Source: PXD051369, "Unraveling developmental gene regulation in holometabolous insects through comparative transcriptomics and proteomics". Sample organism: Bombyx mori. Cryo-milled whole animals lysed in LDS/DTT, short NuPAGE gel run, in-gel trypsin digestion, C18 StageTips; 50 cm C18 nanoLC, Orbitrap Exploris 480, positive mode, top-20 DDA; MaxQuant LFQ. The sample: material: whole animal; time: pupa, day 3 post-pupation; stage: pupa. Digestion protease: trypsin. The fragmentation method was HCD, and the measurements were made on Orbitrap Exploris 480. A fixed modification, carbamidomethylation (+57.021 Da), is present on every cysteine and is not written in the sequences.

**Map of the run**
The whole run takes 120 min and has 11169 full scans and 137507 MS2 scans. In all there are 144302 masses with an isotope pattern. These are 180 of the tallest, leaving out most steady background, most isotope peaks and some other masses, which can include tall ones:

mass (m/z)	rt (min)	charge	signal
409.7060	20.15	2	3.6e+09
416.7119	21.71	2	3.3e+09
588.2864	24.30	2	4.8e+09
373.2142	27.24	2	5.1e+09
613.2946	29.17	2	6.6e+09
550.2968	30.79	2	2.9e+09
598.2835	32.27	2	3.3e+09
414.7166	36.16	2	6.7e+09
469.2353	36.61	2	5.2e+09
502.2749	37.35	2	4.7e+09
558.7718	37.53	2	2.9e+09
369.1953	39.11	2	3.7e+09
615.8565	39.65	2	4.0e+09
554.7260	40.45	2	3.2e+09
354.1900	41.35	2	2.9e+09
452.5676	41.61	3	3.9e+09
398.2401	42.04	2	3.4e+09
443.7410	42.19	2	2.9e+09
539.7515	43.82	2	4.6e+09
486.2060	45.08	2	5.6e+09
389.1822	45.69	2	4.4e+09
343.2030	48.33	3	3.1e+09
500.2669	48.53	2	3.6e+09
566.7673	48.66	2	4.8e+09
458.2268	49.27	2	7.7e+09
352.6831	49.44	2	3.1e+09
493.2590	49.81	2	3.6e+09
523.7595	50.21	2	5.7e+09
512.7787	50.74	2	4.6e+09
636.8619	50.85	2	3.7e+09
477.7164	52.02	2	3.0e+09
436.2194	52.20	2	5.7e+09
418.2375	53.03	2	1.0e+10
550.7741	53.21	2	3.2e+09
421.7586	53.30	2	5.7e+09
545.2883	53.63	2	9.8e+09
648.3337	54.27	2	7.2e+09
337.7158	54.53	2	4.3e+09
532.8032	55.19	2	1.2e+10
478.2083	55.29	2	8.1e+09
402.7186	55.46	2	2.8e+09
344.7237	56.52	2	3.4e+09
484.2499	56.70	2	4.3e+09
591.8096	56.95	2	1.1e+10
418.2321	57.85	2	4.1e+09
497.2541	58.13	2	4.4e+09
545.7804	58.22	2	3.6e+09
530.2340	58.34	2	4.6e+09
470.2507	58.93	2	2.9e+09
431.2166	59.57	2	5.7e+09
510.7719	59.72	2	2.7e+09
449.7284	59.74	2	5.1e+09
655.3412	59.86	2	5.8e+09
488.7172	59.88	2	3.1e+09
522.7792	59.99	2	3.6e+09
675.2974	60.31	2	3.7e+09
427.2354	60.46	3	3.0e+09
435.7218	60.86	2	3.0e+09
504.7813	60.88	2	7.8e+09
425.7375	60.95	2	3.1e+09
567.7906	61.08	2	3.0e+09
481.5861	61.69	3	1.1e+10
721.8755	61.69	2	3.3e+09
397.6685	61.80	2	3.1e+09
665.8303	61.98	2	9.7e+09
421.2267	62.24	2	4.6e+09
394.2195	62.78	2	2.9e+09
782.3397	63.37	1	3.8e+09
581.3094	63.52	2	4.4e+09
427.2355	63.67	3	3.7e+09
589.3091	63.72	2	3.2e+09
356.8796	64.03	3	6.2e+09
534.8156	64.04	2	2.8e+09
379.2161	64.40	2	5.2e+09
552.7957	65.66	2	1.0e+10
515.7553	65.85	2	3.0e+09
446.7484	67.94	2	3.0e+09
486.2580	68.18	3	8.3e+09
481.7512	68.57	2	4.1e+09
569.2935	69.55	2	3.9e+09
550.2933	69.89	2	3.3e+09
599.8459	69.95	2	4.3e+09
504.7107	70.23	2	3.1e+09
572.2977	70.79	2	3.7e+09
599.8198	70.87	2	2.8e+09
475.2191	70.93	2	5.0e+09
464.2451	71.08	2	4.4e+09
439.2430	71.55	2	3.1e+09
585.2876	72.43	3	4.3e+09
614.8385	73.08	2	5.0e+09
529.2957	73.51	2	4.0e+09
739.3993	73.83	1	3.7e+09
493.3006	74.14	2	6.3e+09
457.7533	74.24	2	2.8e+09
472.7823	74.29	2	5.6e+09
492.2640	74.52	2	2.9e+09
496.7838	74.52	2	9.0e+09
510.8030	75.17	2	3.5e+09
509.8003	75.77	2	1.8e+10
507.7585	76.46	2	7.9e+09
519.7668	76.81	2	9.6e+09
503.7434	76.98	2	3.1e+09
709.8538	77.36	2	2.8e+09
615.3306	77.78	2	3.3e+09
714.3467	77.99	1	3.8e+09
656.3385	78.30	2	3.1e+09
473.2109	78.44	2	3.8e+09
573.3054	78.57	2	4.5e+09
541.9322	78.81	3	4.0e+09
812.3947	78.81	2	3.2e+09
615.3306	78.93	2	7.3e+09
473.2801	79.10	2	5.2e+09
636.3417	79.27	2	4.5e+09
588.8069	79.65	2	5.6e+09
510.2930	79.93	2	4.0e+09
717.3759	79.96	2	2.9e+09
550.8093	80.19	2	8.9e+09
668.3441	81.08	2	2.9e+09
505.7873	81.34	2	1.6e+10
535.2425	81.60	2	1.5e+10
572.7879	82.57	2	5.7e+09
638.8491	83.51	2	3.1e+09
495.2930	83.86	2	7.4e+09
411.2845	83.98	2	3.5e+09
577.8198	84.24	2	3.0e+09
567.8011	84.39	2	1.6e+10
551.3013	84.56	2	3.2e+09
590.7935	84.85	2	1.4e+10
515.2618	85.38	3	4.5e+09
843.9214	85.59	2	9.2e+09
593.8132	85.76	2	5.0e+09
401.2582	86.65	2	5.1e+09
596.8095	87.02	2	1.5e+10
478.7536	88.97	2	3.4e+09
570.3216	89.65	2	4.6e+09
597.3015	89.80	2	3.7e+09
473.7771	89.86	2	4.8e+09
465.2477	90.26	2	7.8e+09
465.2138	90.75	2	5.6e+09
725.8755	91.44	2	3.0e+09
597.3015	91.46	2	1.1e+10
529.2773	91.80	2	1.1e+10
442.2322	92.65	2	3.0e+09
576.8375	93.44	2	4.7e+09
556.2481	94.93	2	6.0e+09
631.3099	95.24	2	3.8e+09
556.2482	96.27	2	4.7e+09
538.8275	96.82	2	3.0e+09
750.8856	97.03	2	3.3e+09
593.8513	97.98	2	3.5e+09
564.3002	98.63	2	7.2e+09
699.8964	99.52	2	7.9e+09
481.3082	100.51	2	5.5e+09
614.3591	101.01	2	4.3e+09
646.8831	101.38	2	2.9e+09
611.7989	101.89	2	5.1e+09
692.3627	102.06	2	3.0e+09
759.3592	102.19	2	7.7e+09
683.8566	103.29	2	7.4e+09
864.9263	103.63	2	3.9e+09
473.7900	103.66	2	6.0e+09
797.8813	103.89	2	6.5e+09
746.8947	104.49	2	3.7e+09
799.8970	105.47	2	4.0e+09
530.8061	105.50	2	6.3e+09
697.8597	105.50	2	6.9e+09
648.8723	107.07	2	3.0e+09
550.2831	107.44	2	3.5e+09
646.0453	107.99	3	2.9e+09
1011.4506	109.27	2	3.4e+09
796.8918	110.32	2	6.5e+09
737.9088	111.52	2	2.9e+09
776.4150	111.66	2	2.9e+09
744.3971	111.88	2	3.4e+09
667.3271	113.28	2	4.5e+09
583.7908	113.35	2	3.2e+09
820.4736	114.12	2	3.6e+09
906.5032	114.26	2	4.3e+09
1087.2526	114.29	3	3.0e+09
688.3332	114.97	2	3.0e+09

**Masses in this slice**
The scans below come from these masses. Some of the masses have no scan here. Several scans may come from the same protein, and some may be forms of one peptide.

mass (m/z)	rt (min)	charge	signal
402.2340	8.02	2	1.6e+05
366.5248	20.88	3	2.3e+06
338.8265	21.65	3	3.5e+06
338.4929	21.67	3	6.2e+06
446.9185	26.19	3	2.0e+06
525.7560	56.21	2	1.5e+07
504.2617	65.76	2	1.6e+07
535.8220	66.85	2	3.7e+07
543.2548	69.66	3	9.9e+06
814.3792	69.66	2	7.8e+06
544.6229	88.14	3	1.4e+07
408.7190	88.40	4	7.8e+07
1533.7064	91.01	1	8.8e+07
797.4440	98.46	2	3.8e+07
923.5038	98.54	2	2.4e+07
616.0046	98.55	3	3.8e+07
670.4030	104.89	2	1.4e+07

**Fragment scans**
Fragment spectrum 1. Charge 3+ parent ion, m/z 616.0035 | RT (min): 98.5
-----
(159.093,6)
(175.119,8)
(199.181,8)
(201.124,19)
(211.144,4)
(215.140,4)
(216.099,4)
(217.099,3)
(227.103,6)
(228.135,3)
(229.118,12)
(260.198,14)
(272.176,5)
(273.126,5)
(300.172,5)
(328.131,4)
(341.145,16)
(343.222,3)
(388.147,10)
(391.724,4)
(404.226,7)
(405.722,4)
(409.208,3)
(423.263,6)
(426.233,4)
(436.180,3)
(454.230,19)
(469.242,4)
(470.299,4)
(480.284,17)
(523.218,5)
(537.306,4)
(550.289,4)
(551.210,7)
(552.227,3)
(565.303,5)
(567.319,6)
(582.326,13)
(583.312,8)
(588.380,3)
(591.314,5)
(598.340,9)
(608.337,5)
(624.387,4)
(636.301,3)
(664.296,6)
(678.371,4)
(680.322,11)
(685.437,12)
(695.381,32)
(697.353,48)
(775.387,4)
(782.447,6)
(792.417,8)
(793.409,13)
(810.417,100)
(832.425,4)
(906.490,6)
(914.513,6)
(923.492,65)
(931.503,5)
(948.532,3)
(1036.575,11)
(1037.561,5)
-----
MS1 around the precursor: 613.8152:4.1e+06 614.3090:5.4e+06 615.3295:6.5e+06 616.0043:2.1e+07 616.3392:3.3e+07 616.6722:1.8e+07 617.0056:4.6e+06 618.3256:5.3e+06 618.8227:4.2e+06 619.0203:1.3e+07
Sequence: DLKPENLLIDSQGYLK
P(correct): 99%
Protein: cAMP-dependent protein kinase (100101210, A5JNM1)
Fragment ions: y2 at 260.198 | y3 at 423.263 | y4 at 480.284 | y5 at 608.337 | y6 at 695.381 | y8 at 923.492 | y9 at 1036.575 | b2 at 229.118 | b5 at 583.312 | b6 at 697.353 | b7(2+) at 405.722 | y5-NH3 at 591.314 | b5-H2O at 565.303 | b6-NH3 at 680.322 | b7-H2O at 792.417 | b7-NH3 at 793.409 | b8-NH3 at 906.490 | b10-H2O(2+) at 567.319 | a2 at 201.124 | int(SQ) at 216.099 | int(PE) at 227.103 | int(NL) at 228.135 | int(PEN) at 341.145 | int(DSQG) at 388.147 | int(PENL) at 454.230 | int(KPEN) at 469.242

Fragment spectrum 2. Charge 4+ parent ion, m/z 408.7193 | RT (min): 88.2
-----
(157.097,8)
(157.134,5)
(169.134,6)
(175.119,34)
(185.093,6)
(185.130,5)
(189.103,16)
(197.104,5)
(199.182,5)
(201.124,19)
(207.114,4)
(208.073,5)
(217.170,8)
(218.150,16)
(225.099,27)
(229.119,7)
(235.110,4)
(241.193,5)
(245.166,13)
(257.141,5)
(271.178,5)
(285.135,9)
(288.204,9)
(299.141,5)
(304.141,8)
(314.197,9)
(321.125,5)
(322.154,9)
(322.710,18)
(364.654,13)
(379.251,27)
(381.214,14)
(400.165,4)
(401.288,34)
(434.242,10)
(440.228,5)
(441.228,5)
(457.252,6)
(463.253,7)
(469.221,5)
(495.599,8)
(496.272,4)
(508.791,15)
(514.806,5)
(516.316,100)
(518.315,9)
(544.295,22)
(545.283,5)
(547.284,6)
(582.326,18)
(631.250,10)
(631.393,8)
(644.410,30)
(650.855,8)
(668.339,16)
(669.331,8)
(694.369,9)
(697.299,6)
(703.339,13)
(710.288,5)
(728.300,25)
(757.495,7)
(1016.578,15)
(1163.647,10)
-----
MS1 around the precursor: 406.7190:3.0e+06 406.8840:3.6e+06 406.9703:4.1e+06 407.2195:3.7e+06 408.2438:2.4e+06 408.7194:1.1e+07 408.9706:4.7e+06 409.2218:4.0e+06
Sequence: FPSHFGSDLKDLLR
P(correct): 99%
Protein: cAMP-dependent protein kinase (100101210, A5JNM1)
Fragment ions: y1 at 175.119 | y2 at 288.204 | y3 at 401.288 | y4 at 516.316 | y5 at 644.410 | y5(2+) at 322.710 | y6 at 757.495 | y6(2+) at 379.251 | y9 at 1016.578 | y9(2+) at 508.791 | y10 at 1163.647 | y10(2+) at 582.326 | y11(2+) at 650.855 | y11(3+) at 434.242 | y12(2+) at 694.369 | y12(3+) at 463.253 | y13(3+) at 495.599 | b4 at 469.221 | y2-NH3 at 271.178 | y5-NH3(2+) at 314.197 | a4 at 441.228 | int(PS-CO) at 157.097 | int(PS) at 185.093 | int(SH-CO) at 197.104 | int(DL-CO) at 201.124 | int(SH) at 225.099 | int(DL) at 229.119 | int(HF-CO) at 257.141 | int(HF) at 285.135 | int(PSH-H2O) at 304.141 | int(PSH) at 322.154

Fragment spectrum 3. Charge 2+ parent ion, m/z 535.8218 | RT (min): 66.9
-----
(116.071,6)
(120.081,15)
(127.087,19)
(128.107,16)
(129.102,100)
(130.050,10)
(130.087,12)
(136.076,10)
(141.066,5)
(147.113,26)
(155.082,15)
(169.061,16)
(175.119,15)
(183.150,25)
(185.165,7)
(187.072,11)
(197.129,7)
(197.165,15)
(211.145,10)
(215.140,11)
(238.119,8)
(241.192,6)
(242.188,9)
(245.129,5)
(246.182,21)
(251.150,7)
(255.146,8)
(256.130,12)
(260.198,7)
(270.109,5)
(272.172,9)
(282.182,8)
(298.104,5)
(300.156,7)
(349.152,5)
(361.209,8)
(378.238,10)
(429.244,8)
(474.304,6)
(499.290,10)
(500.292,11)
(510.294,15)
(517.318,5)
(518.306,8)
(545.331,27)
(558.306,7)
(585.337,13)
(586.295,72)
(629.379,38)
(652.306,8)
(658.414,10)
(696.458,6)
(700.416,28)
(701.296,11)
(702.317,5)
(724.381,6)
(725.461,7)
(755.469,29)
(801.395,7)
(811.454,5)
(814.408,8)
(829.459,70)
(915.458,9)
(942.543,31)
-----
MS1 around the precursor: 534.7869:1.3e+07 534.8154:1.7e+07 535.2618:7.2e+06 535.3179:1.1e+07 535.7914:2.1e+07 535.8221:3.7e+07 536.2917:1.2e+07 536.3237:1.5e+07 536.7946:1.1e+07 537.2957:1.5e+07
Sequence: KIEAPFIPR
P(correct): 99%
Protein: cAMP-dependent protein kinase (100101210, A5JNM1)
Fragment ions: y1 at 175.119 | y2 at 272.172 | y5 at 629.379 | y6 at 700.416 | y7 at 829.459 | y8 at 942.543 | b2 at 242.188 | y2-NH3 at 255.146 | y7-H2O at 811.454 | Imm-F at 120.081

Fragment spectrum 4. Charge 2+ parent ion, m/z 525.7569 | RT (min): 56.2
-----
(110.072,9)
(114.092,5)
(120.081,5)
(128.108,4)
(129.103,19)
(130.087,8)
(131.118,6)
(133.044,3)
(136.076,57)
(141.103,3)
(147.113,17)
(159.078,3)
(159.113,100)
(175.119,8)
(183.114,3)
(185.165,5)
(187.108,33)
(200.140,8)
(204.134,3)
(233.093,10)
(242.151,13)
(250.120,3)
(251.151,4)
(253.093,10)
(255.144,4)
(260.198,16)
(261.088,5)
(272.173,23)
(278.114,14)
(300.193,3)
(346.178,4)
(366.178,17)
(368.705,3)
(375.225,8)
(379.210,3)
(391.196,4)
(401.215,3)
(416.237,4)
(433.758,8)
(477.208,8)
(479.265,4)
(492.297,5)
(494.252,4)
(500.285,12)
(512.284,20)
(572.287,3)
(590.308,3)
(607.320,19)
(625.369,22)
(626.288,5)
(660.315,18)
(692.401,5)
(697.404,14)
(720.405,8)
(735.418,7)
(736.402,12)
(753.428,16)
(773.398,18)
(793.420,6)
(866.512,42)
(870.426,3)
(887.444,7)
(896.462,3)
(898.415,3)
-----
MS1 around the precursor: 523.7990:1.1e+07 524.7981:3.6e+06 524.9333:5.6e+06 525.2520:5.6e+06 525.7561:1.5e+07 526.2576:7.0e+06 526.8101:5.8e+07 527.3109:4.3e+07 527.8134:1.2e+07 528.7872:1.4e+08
Sequence: YNLCVEPR
P(correct): 99%
Protein: Sorbitol dehydrogenase (SDH, Q02912)
Fragment ions: y1 at 175.119 | y2 at 272.173 | y3 at 401.215 | y4 at 500.285 | y5 at 660.315 | y6 at 773.398 | y7 at 887.444 | b2 at 278.114 | b3 at 391.196 | y2-NH3 at 255.144 | b2-NH3 at 261.088 | a2 at 250.120 | Imm-C(cam) at 133.044 | Imm-Y at 136.076

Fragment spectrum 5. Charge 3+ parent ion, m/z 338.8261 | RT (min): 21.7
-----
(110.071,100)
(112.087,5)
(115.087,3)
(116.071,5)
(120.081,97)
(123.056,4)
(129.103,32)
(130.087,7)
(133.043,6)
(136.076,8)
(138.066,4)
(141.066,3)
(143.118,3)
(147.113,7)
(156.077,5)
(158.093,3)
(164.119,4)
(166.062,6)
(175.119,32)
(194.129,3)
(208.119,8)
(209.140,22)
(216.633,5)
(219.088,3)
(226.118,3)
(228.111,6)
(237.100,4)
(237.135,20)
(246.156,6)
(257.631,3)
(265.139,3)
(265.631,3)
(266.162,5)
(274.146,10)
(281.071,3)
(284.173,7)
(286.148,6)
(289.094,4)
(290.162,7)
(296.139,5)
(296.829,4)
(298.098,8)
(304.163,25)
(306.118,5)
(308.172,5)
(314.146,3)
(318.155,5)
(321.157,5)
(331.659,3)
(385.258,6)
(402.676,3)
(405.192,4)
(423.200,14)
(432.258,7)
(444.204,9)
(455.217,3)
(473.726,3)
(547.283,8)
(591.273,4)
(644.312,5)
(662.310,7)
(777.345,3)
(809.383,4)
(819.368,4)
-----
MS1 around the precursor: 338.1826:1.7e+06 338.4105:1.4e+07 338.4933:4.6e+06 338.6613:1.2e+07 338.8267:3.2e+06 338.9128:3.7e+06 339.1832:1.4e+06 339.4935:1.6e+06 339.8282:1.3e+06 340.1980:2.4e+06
Sequence: HVADFCHK selected as M+1
P(correct): 99%
Protein: Sorbitol dehydrogenase (SDH, Q02912)
Fragment ions: y1 at 147.113 | y2 at 284.173 | y3 at 444.204 | y4 at 591.273 | y4(2+) at 296.139 | y6 at 777.345 | b2 at 237.135 | b3 at 308.172 | b4 at 423.200 | y1-H2O at 129.103 | y1-NH3 at 130.087 | y2-H2O at 266.162 | b3-H2O at 290.162 | b4-H2O at 405.192 | a2 at 209.140 | int(CH) at 298.098 | Imm-H at 110.071 | Imm-F at 120.081 | Imm-C(cam) at 133.043

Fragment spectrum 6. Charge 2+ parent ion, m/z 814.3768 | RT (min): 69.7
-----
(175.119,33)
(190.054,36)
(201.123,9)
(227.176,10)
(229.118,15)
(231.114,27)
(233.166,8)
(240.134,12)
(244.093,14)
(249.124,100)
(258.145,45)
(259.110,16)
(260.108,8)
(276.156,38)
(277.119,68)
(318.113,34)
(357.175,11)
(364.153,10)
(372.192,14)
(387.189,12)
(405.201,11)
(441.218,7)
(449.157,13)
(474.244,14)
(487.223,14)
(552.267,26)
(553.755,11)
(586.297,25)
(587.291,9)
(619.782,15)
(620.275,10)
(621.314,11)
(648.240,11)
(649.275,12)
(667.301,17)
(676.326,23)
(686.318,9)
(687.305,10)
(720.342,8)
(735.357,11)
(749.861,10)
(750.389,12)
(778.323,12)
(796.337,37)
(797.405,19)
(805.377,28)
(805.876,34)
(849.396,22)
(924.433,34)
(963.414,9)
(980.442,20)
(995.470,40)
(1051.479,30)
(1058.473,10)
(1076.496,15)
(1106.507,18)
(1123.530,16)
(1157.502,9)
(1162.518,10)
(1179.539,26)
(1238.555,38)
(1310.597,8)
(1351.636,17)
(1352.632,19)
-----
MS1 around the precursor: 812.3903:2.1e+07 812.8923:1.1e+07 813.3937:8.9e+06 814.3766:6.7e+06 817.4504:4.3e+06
Sequence: EFLDQAKEDFEEK
P(correct): 99%
Protein: cAMP-dependent protein kinase (100101210, A5JNM1)
Fragment ions: y2 at 276.156 | y3 at 405.201 | y4 at 552.267 | y5 at 667.301 | y6 at 796.337 | y7 at 924.433 | y8 at 995.470 | y9 at 1123.530 | y10 at 1238.555 | y10(2+) at 619.782 | y11 at 1351.636 | y11(2+) at 676.326 | y12(2+) at 749.861 | b2 at 277.119 | b9 at 1076.496 | y2-H2O at 258.145 | y3-H2O at 387.189 | y6-H2O at 778.323 | y9-NH3 at 1106.507 | y9-NH3(2+) at 553.755 | b2-H2O at 259.110 | b3-H2O at 372.192 | b4-H2O at 487.223 | b6-H2O at 686.318 | b6-NH3 at 687.305 | b9-H2O at 1058.473 | a2 at 249.124 | parent-H2O(2+) at 805.377 | int(LD-CO) at 201.123 | int(LD) at 229.118 | int(DQ) at 244.093 | int(LDQ) at 357.175 | parent-H2O(2+) iso1 at 805.876 | y11 iso1 at 1352.632

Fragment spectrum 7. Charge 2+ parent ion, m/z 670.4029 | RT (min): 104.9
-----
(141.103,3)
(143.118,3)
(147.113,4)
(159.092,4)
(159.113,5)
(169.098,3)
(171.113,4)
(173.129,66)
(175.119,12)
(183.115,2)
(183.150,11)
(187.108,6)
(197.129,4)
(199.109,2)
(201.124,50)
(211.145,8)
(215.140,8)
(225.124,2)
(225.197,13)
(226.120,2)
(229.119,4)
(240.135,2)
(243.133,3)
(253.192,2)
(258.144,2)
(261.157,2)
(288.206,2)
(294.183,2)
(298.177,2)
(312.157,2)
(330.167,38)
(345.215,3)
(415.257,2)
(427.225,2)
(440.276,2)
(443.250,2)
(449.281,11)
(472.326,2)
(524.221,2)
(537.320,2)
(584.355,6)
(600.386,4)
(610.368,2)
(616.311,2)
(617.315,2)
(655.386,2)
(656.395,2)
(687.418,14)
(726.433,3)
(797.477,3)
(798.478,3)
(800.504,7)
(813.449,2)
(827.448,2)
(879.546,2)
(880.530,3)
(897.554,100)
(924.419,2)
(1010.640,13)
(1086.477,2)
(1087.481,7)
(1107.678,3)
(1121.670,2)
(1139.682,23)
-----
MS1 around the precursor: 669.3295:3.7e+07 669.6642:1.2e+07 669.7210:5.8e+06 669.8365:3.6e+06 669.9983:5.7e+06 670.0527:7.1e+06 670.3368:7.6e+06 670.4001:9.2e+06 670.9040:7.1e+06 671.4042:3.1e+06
Sequence: TVELPLSQALLR
P(correct): 99%
Protein: Sorbitol dehydrogenase (SDH, Q02912)
Fragment ions: y1 at 175.119 | y2 at 288.206 | y4 at 472.326 | y5 at 600.386 | y6 at 687.418 | y7 at 800.504 | y8 at 897.554 | y8(2+) at 449.281 | y9 at 1010.640 | y10 at 1139.682 | b2 at 201.124 | b3 at 330.167 | b4 at 443.250 | y8-H2O at 879.546 | y8-NH3 at 880.530 | y8-H2O(2+) at 440.276 | y10-H2O at 1121.670 | b2-H2O at 183.115 | b3-H2O at 312.157 | a2 at 173.129 | a4 at 415.257 | int(LP-CO) at 183.150 | int(LP) at 211.145 | int(EL-CO) at 215.140 | int(EL-H2O) at 225.124 | int(VE) at 229.119 | int(EL) at 243.133 | int(PLS) at 298.177

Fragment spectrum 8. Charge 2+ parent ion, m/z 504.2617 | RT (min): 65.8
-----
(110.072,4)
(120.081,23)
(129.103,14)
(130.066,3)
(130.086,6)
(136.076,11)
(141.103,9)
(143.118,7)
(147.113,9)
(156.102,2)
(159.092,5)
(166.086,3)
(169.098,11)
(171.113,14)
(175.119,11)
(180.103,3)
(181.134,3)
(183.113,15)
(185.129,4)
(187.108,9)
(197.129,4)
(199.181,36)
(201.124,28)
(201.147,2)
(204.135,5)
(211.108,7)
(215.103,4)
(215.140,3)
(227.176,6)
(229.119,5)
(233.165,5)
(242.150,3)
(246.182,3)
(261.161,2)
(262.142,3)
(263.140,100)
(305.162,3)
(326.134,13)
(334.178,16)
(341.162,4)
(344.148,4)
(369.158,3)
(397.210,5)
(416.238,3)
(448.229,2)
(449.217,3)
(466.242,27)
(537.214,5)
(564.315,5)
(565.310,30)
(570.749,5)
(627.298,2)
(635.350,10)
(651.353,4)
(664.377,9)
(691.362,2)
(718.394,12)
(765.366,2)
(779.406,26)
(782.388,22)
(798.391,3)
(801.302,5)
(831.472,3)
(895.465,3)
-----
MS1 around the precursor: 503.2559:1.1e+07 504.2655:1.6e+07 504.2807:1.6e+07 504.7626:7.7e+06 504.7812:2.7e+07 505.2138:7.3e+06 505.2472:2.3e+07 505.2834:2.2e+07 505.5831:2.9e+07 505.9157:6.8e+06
Sequence: EVDVVGSFR
P(correct): 99%
Protein: Sorbitol dehydrogenase (SDH, Q02912)
Fragment ions: y1 at 175.119 | y4 at 466.242 | y5 at 565.310 | y6 at 664.377 | y7 at 779.406 | b2 at 229.119 | b3 at 344.148 | y2-NH3 at 305.162 | y4-H2O at 448.229 | y4-NH3 at 449.217 | b2-H2O at 211.108 | b3-H2O at 326.134 | a2 at 201.124 | Imm-F at 120.081

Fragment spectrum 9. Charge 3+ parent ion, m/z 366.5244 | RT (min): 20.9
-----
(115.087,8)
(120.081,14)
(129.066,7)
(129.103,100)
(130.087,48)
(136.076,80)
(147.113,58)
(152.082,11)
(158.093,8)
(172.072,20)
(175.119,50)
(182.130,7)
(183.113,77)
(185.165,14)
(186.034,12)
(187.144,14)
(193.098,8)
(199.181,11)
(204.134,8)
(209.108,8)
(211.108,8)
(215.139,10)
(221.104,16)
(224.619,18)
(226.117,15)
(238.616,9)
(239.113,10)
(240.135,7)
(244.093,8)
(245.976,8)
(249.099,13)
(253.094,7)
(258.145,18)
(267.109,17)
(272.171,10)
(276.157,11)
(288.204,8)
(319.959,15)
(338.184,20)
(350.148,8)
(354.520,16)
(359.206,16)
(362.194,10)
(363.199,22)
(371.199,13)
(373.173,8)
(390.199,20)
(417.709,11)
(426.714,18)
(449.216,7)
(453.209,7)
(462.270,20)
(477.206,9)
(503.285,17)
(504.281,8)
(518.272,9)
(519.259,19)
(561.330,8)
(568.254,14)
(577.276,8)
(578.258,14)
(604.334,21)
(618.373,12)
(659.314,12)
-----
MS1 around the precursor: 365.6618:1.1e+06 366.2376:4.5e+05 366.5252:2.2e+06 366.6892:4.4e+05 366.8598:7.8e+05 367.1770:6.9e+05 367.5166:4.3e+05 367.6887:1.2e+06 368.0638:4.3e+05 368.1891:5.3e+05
Sequence: QVEHTLNEK
P(correct): 99%
Protein: cAMP-dependent protein kinase (100101210, A5JNM1)
Fragment ions: y1 at 147.113 | y2 at 276.157 | y3 at 390.199 | y4 at 503.285 | y5 at 604.334 | y6(2+) at 371.199 | y1-H2O at 129.103 | y1-NH3 at 130.087 | y2-H2O at 258.145 | y3-NH3 at 373.173 | y6-H2O(2+) at 362.194 | y7-H2O(2+) at 426.714 | b2-NH3 at 211.108 | b4-NH3 at 477.206 | b4-H2O(2+) at 238.616 | b5-H2O at 577.276 | b5-NH3 at 578.258

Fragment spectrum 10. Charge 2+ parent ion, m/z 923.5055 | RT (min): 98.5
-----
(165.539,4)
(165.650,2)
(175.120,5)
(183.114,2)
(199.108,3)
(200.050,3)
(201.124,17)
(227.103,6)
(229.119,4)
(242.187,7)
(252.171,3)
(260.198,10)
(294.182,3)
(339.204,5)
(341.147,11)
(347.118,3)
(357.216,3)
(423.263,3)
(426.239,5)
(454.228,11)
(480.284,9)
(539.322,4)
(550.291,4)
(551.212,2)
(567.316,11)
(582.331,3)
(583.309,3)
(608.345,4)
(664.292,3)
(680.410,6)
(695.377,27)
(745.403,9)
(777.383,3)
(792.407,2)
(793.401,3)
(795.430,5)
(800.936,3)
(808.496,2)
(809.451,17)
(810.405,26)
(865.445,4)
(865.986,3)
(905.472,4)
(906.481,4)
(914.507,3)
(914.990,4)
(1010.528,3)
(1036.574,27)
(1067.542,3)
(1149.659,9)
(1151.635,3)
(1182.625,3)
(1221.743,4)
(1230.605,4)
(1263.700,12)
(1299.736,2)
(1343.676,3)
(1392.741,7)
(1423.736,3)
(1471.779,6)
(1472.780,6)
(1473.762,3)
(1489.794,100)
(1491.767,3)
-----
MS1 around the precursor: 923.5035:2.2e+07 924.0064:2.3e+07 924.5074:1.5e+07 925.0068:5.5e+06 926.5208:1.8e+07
Same neutral mass as scan 1, at another charge and at about the same time. Shared peaks include that scan's b2, b5, y2, y3, y4, y5, y6 and y9.
Sequence: DLKPENLLIDSQGYLK
P(correct): 99%
Protein: cAMP-dependent protein kinase (100101210, A5JNM1)
Fragment ions: y2 at 260.198 | y3 at 423.263 | y4 at 480.284 | y5 at 608.345 | y6 at 695.377 | y7 at 810.405 | y9 at 1036.574 | y10 at 1149.659 | y11 at 1263.700 | y12 at 1392.741 | y13 at 1489.794 | y13(2+) at 745.403 | y14(2+) at 809.451 | y15(2+) at 865.986 | b2 at 229.119 | b3 at 357.216 | b5 at 583.309 | b10 at 1151.635 | b13 at 1423.736 | y2-H2O at 242.187 | y8-H2O at 905.472 | y13-H2O at 1471.779 | y13-NH3 at 1472.780 | y14-NH3(2+) at 800.936 | b3-H2O at 339.204 | b10-H2O(2+) at 567.316 | a2 at 201.124 | parent-H2O(2+) at 914.507 | parent-NH3(2+) at 914.990 | int(PE-CO) at 199.108 | int(PE) at 227.103 | int(PEN) at 341.147

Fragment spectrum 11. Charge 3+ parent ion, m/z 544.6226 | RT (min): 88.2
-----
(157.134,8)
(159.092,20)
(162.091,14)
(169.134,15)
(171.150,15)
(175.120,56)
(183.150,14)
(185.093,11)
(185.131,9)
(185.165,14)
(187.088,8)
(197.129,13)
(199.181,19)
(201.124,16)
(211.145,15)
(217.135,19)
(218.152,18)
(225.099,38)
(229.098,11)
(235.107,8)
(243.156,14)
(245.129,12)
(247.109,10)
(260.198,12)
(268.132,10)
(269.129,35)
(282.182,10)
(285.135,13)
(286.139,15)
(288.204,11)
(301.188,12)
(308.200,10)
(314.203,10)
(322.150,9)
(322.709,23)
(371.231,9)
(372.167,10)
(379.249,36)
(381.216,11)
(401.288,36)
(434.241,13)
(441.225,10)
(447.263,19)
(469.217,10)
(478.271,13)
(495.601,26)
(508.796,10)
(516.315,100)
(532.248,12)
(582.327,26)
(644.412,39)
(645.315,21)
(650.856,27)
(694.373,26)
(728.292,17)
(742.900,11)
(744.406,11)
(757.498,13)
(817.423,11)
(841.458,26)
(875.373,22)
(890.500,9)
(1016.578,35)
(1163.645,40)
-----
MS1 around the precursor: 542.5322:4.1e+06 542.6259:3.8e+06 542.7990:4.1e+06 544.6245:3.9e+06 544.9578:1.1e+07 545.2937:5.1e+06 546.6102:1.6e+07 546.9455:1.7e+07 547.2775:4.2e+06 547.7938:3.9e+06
Same neutral mass as scan 2, in a different charge state and at about the same time. Shared peaks include that scan's y9, y9(2+), y10, y10(2+), y11(2+), y11(3+), y12(2+) and y13(3+).
Sequence: FPSHFGSDLKDLLR
P(correct): 99%
Protein: cAMP-dependent protein kinase (100101210, A5JNM1)
Fragment ions: y1 at 175.120 | y2 at 288.204 | y3 at 401.288 | y4 at 516.315 | y5 at 644.412 | y5(2+) at 322.709 | y6 at 757.498 | y6(2+) at 379.249 | y9 at 1016.578 | y9(2+) at 508.796 | y10 at 1163.645 | y10(2+) at 582.327 | y11(2+) at 650.856 | y11(3+) at 434.241 | y12(2+) at 694.373 | y13(2+) at 742.900 | y13(3+) at 495.601 | b2 at 245.129 | b4 at 469.217 | b8 at 875.373 | a2 at 217.135 | a4 at 441.225 | int(PS) at 185.093 | int(SH) at 225.099 | int(HF) at 285.135 | int(PSH) at 322.150 | int(SHF) at 372.167

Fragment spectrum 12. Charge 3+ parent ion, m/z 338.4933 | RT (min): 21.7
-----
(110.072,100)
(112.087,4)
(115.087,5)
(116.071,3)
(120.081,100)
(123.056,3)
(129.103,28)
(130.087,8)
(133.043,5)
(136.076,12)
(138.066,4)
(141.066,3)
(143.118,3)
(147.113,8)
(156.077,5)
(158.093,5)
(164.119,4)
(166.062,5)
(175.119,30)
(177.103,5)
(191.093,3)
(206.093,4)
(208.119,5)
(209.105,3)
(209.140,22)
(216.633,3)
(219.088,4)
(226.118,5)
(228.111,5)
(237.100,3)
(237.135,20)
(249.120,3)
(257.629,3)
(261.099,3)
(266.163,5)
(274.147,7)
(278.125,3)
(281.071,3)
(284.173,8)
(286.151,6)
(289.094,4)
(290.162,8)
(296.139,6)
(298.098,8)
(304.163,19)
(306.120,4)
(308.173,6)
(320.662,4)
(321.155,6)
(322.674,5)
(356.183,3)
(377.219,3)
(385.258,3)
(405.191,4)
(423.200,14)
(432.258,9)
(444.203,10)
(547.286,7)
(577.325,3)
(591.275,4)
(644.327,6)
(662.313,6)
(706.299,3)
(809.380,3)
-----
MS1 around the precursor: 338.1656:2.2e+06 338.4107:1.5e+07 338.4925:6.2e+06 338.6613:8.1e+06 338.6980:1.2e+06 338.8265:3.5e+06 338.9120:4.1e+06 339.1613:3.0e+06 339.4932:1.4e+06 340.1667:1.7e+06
Sequence: HVADFCHK
P(correct): 99%
Protein: Sorbitol dehydrogenase (SDH, Q02912)
Fragment ions: y1 at 147.113 | y2 at 284.173 | y3 at 444.203 | y4 at 591.275 | y4(2+) at 296.139 | y5 at 706.299 | b2 at 237.135 | b3 at 308.173 | b4 at 423.200 | y1-H2O at 129.103 | y1-NH3 at 130.087 | y2-H2O at 266.163 | b3-H2O at 290.162 | b4-H2O at 405.191 | a2 at 209.140 | int(CH) at 298.098 | Imm-H at 110.072 | Imm-F at 120.081 | Imm-C(cam) at 133.043

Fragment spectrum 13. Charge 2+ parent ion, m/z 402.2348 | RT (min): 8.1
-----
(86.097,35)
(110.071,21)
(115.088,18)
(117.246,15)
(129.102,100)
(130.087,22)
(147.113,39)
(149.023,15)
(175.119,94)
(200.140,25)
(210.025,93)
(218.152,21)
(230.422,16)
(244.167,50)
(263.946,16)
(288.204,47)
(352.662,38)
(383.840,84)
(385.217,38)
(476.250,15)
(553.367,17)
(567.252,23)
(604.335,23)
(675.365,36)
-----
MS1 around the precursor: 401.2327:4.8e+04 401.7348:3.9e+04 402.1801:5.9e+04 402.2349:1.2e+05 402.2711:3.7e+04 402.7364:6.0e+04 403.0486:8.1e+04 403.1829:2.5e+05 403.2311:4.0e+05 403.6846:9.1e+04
Sequence: unidentified

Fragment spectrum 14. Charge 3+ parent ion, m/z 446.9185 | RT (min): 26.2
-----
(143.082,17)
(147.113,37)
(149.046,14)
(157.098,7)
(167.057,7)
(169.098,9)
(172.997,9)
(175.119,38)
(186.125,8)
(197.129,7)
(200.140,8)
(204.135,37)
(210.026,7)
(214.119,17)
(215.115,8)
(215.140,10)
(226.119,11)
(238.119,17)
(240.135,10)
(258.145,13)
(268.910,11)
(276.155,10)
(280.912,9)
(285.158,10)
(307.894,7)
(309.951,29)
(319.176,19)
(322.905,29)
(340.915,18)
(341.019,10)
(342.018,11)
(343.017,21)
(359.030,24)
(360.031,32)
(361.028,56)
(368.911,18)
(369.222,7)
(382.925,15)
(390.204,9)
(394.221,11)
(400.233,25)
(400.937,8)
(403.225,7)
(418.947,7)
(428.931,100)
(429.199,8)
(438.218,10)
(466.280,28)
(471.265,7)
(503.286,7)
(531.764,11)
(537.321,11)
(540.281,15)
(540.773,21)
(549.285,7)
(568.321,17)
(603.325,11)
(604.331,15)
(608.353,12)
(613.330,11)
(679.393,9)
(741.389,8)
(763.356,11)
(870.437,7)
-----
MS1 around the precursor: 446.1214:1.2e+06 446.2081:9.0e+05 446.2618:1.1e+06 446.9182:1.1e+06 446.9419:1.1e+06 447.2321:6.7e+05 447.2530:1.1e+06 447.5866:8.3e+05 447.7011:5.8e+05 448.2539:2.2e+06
Against scan 9, the neutral mass is about 241.18 Da heavier. The peaks in common include that scan's y1, y2, y3, y4 and y5.
Sequence: LKQVEHTLNEK
P(correct): 99%
Protein: cAMP-dependent protein kinase (100101210, A5JNM1)
Fragment ions: y1 at 147.113 | y2 at 276.155 | y3 at 390.204 | y4 at 503.286 | y5 at 604.331 | y6 at 741.389 | y7 at 870.437 | y9(2+) at 549.285 | y10(2+) at 613.330 | y2-H2O at 258.145 | y9-H2O(2+) at 540.281 | y9-NH3(2+) at 540.773 | b8-H2O(2+) at 466.280

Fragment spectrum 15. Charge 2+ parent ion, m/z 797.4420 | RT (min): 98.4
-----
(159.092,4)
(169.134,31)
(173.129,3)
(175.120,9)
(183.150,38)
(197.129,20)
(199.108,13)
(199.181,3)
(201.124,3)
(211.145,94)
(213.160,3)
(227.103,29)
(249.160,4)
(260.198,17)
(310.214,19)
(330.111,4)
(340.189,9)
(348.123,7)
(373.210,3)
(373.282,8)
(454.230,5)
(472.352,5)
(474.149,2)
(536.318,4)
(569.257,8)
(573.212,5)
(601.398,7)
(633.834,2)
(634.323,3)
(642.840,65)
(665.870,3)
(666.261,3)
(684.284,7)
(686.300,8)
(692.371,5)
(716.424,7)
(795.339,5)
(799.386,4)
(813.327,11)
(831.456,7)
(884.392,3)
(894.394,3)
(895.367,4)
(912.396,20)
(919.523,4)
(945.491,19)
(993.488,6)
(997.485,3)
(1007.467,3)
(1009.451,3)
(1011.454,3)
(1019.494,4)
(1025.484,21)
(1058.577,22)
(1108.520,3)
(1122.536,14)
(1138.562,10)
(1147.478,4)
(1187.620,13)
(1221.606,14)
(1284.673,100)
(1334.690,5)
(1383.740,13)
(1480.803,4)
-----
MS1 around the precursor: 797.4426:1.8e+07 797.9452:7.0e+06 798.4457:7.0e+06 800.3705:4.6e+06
Sequence: IPVPEINDDEVLIK
P(correct): 99%
Protein: Sorbitol dehydrogenase (SDH, Q02912)
Fragment ions: y2 at 260.198 | y3 at 373.282 | y4 at 472.352 | y5 at 601.398 | y6 at 716.424 | y7 at 831.456 | y8 at 945.491 | y9 at 1058.577 | y10 at 1187.620 | y11 at 1284.673 | y11(2+) at 642.840 | y12 at 1383.740 | y12(2+) at 692.371 | y13 at 1480.803 | b2 at 211.145 | b3 at 310.214 | b9 at 993.488 | b10 at 1122.536 | b11 at 1221.606 | b12 at 1334.690 | y11-H2O(2+) at 633.834 | y11-NH3(2+) at 634.323 | a2 at 183.150 | int(PV-CO) at 169.134 | int(PV) at 197.129 | int(PE-CO) at 199.108 | int(VL) at 213.160 | int(PE) at 227.103 | int(PEI) at 340.189 | int(PEIN) at 454.230 | int(NDDE) at 474.149 | int(PEIND) at 569.257 | int(PEINDD) at 684.284

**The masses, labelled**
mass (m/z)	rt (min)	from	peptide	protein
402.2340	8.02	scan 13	not assigned	-
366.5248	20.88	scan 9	QVEHTLNEK	cAMP-dependent protein kinase (A5JNM1)
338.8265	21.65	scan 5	HVADFCHK selected as M+1	SDH
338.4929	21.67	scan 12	HVADFCHK	SDH
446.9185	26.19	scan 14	LKQVEHTLNEK	cAMP-dependent protein kinase (A5JNM1)
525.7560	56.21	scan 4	YNLCVEPR	SDH
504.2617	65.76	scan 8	EVDVVGSFR	SDH
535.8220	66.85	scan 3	KIEAPFIPR	cAMP-dependent protein kinase (A5JNM1)
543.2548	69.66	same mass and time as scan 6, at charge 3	EFLDQAKEDFEEK	cAMP-dependent protein kinase (A5JNM1)
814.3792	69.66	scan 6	EFLDQAKEDFEEK	cAMP-dependent protein kinase (A5JNM1)
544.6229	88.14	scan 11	FPSHFGSDLKDLLR	cAMP-dependent protein kinase (A5JNM1)
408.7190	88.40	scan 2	FPSHFGSDLKDLLR	cAMP-dependent protein kinase (A5JNM1)
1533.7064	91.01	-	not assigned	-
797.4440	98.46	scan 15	IPVPEINDDEVLIK	SDH
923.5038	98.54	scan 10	DLKPENLLIDSQGYLK	cAMP-dependent protein kinase (A5JNM1)
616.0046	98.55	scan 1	DLKPENLLIDSQGYLK	cAMP-dependent protein kinase (A5JNM1)
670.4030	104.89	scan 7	TVELPLSQALLR	SDH

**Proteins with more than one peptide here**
- Scans 1, 2, 3, 6, 9, 10, 11 and 14: 6 peptides of cAMP-dependent protein kinase (100101210, A5JNM1). These scans cover residues 20-32, 85-95, 169-184, 260-273 and 312-320 of its 353 residues.
- Scans 4, 5, 7, 8, 12 and 15: 5 peptides of Sorbitol dehydrogenase (SDH, Q02912). These scans cover residues 20-33, 106-113, 130-137 and 275-295 of its 348 residues.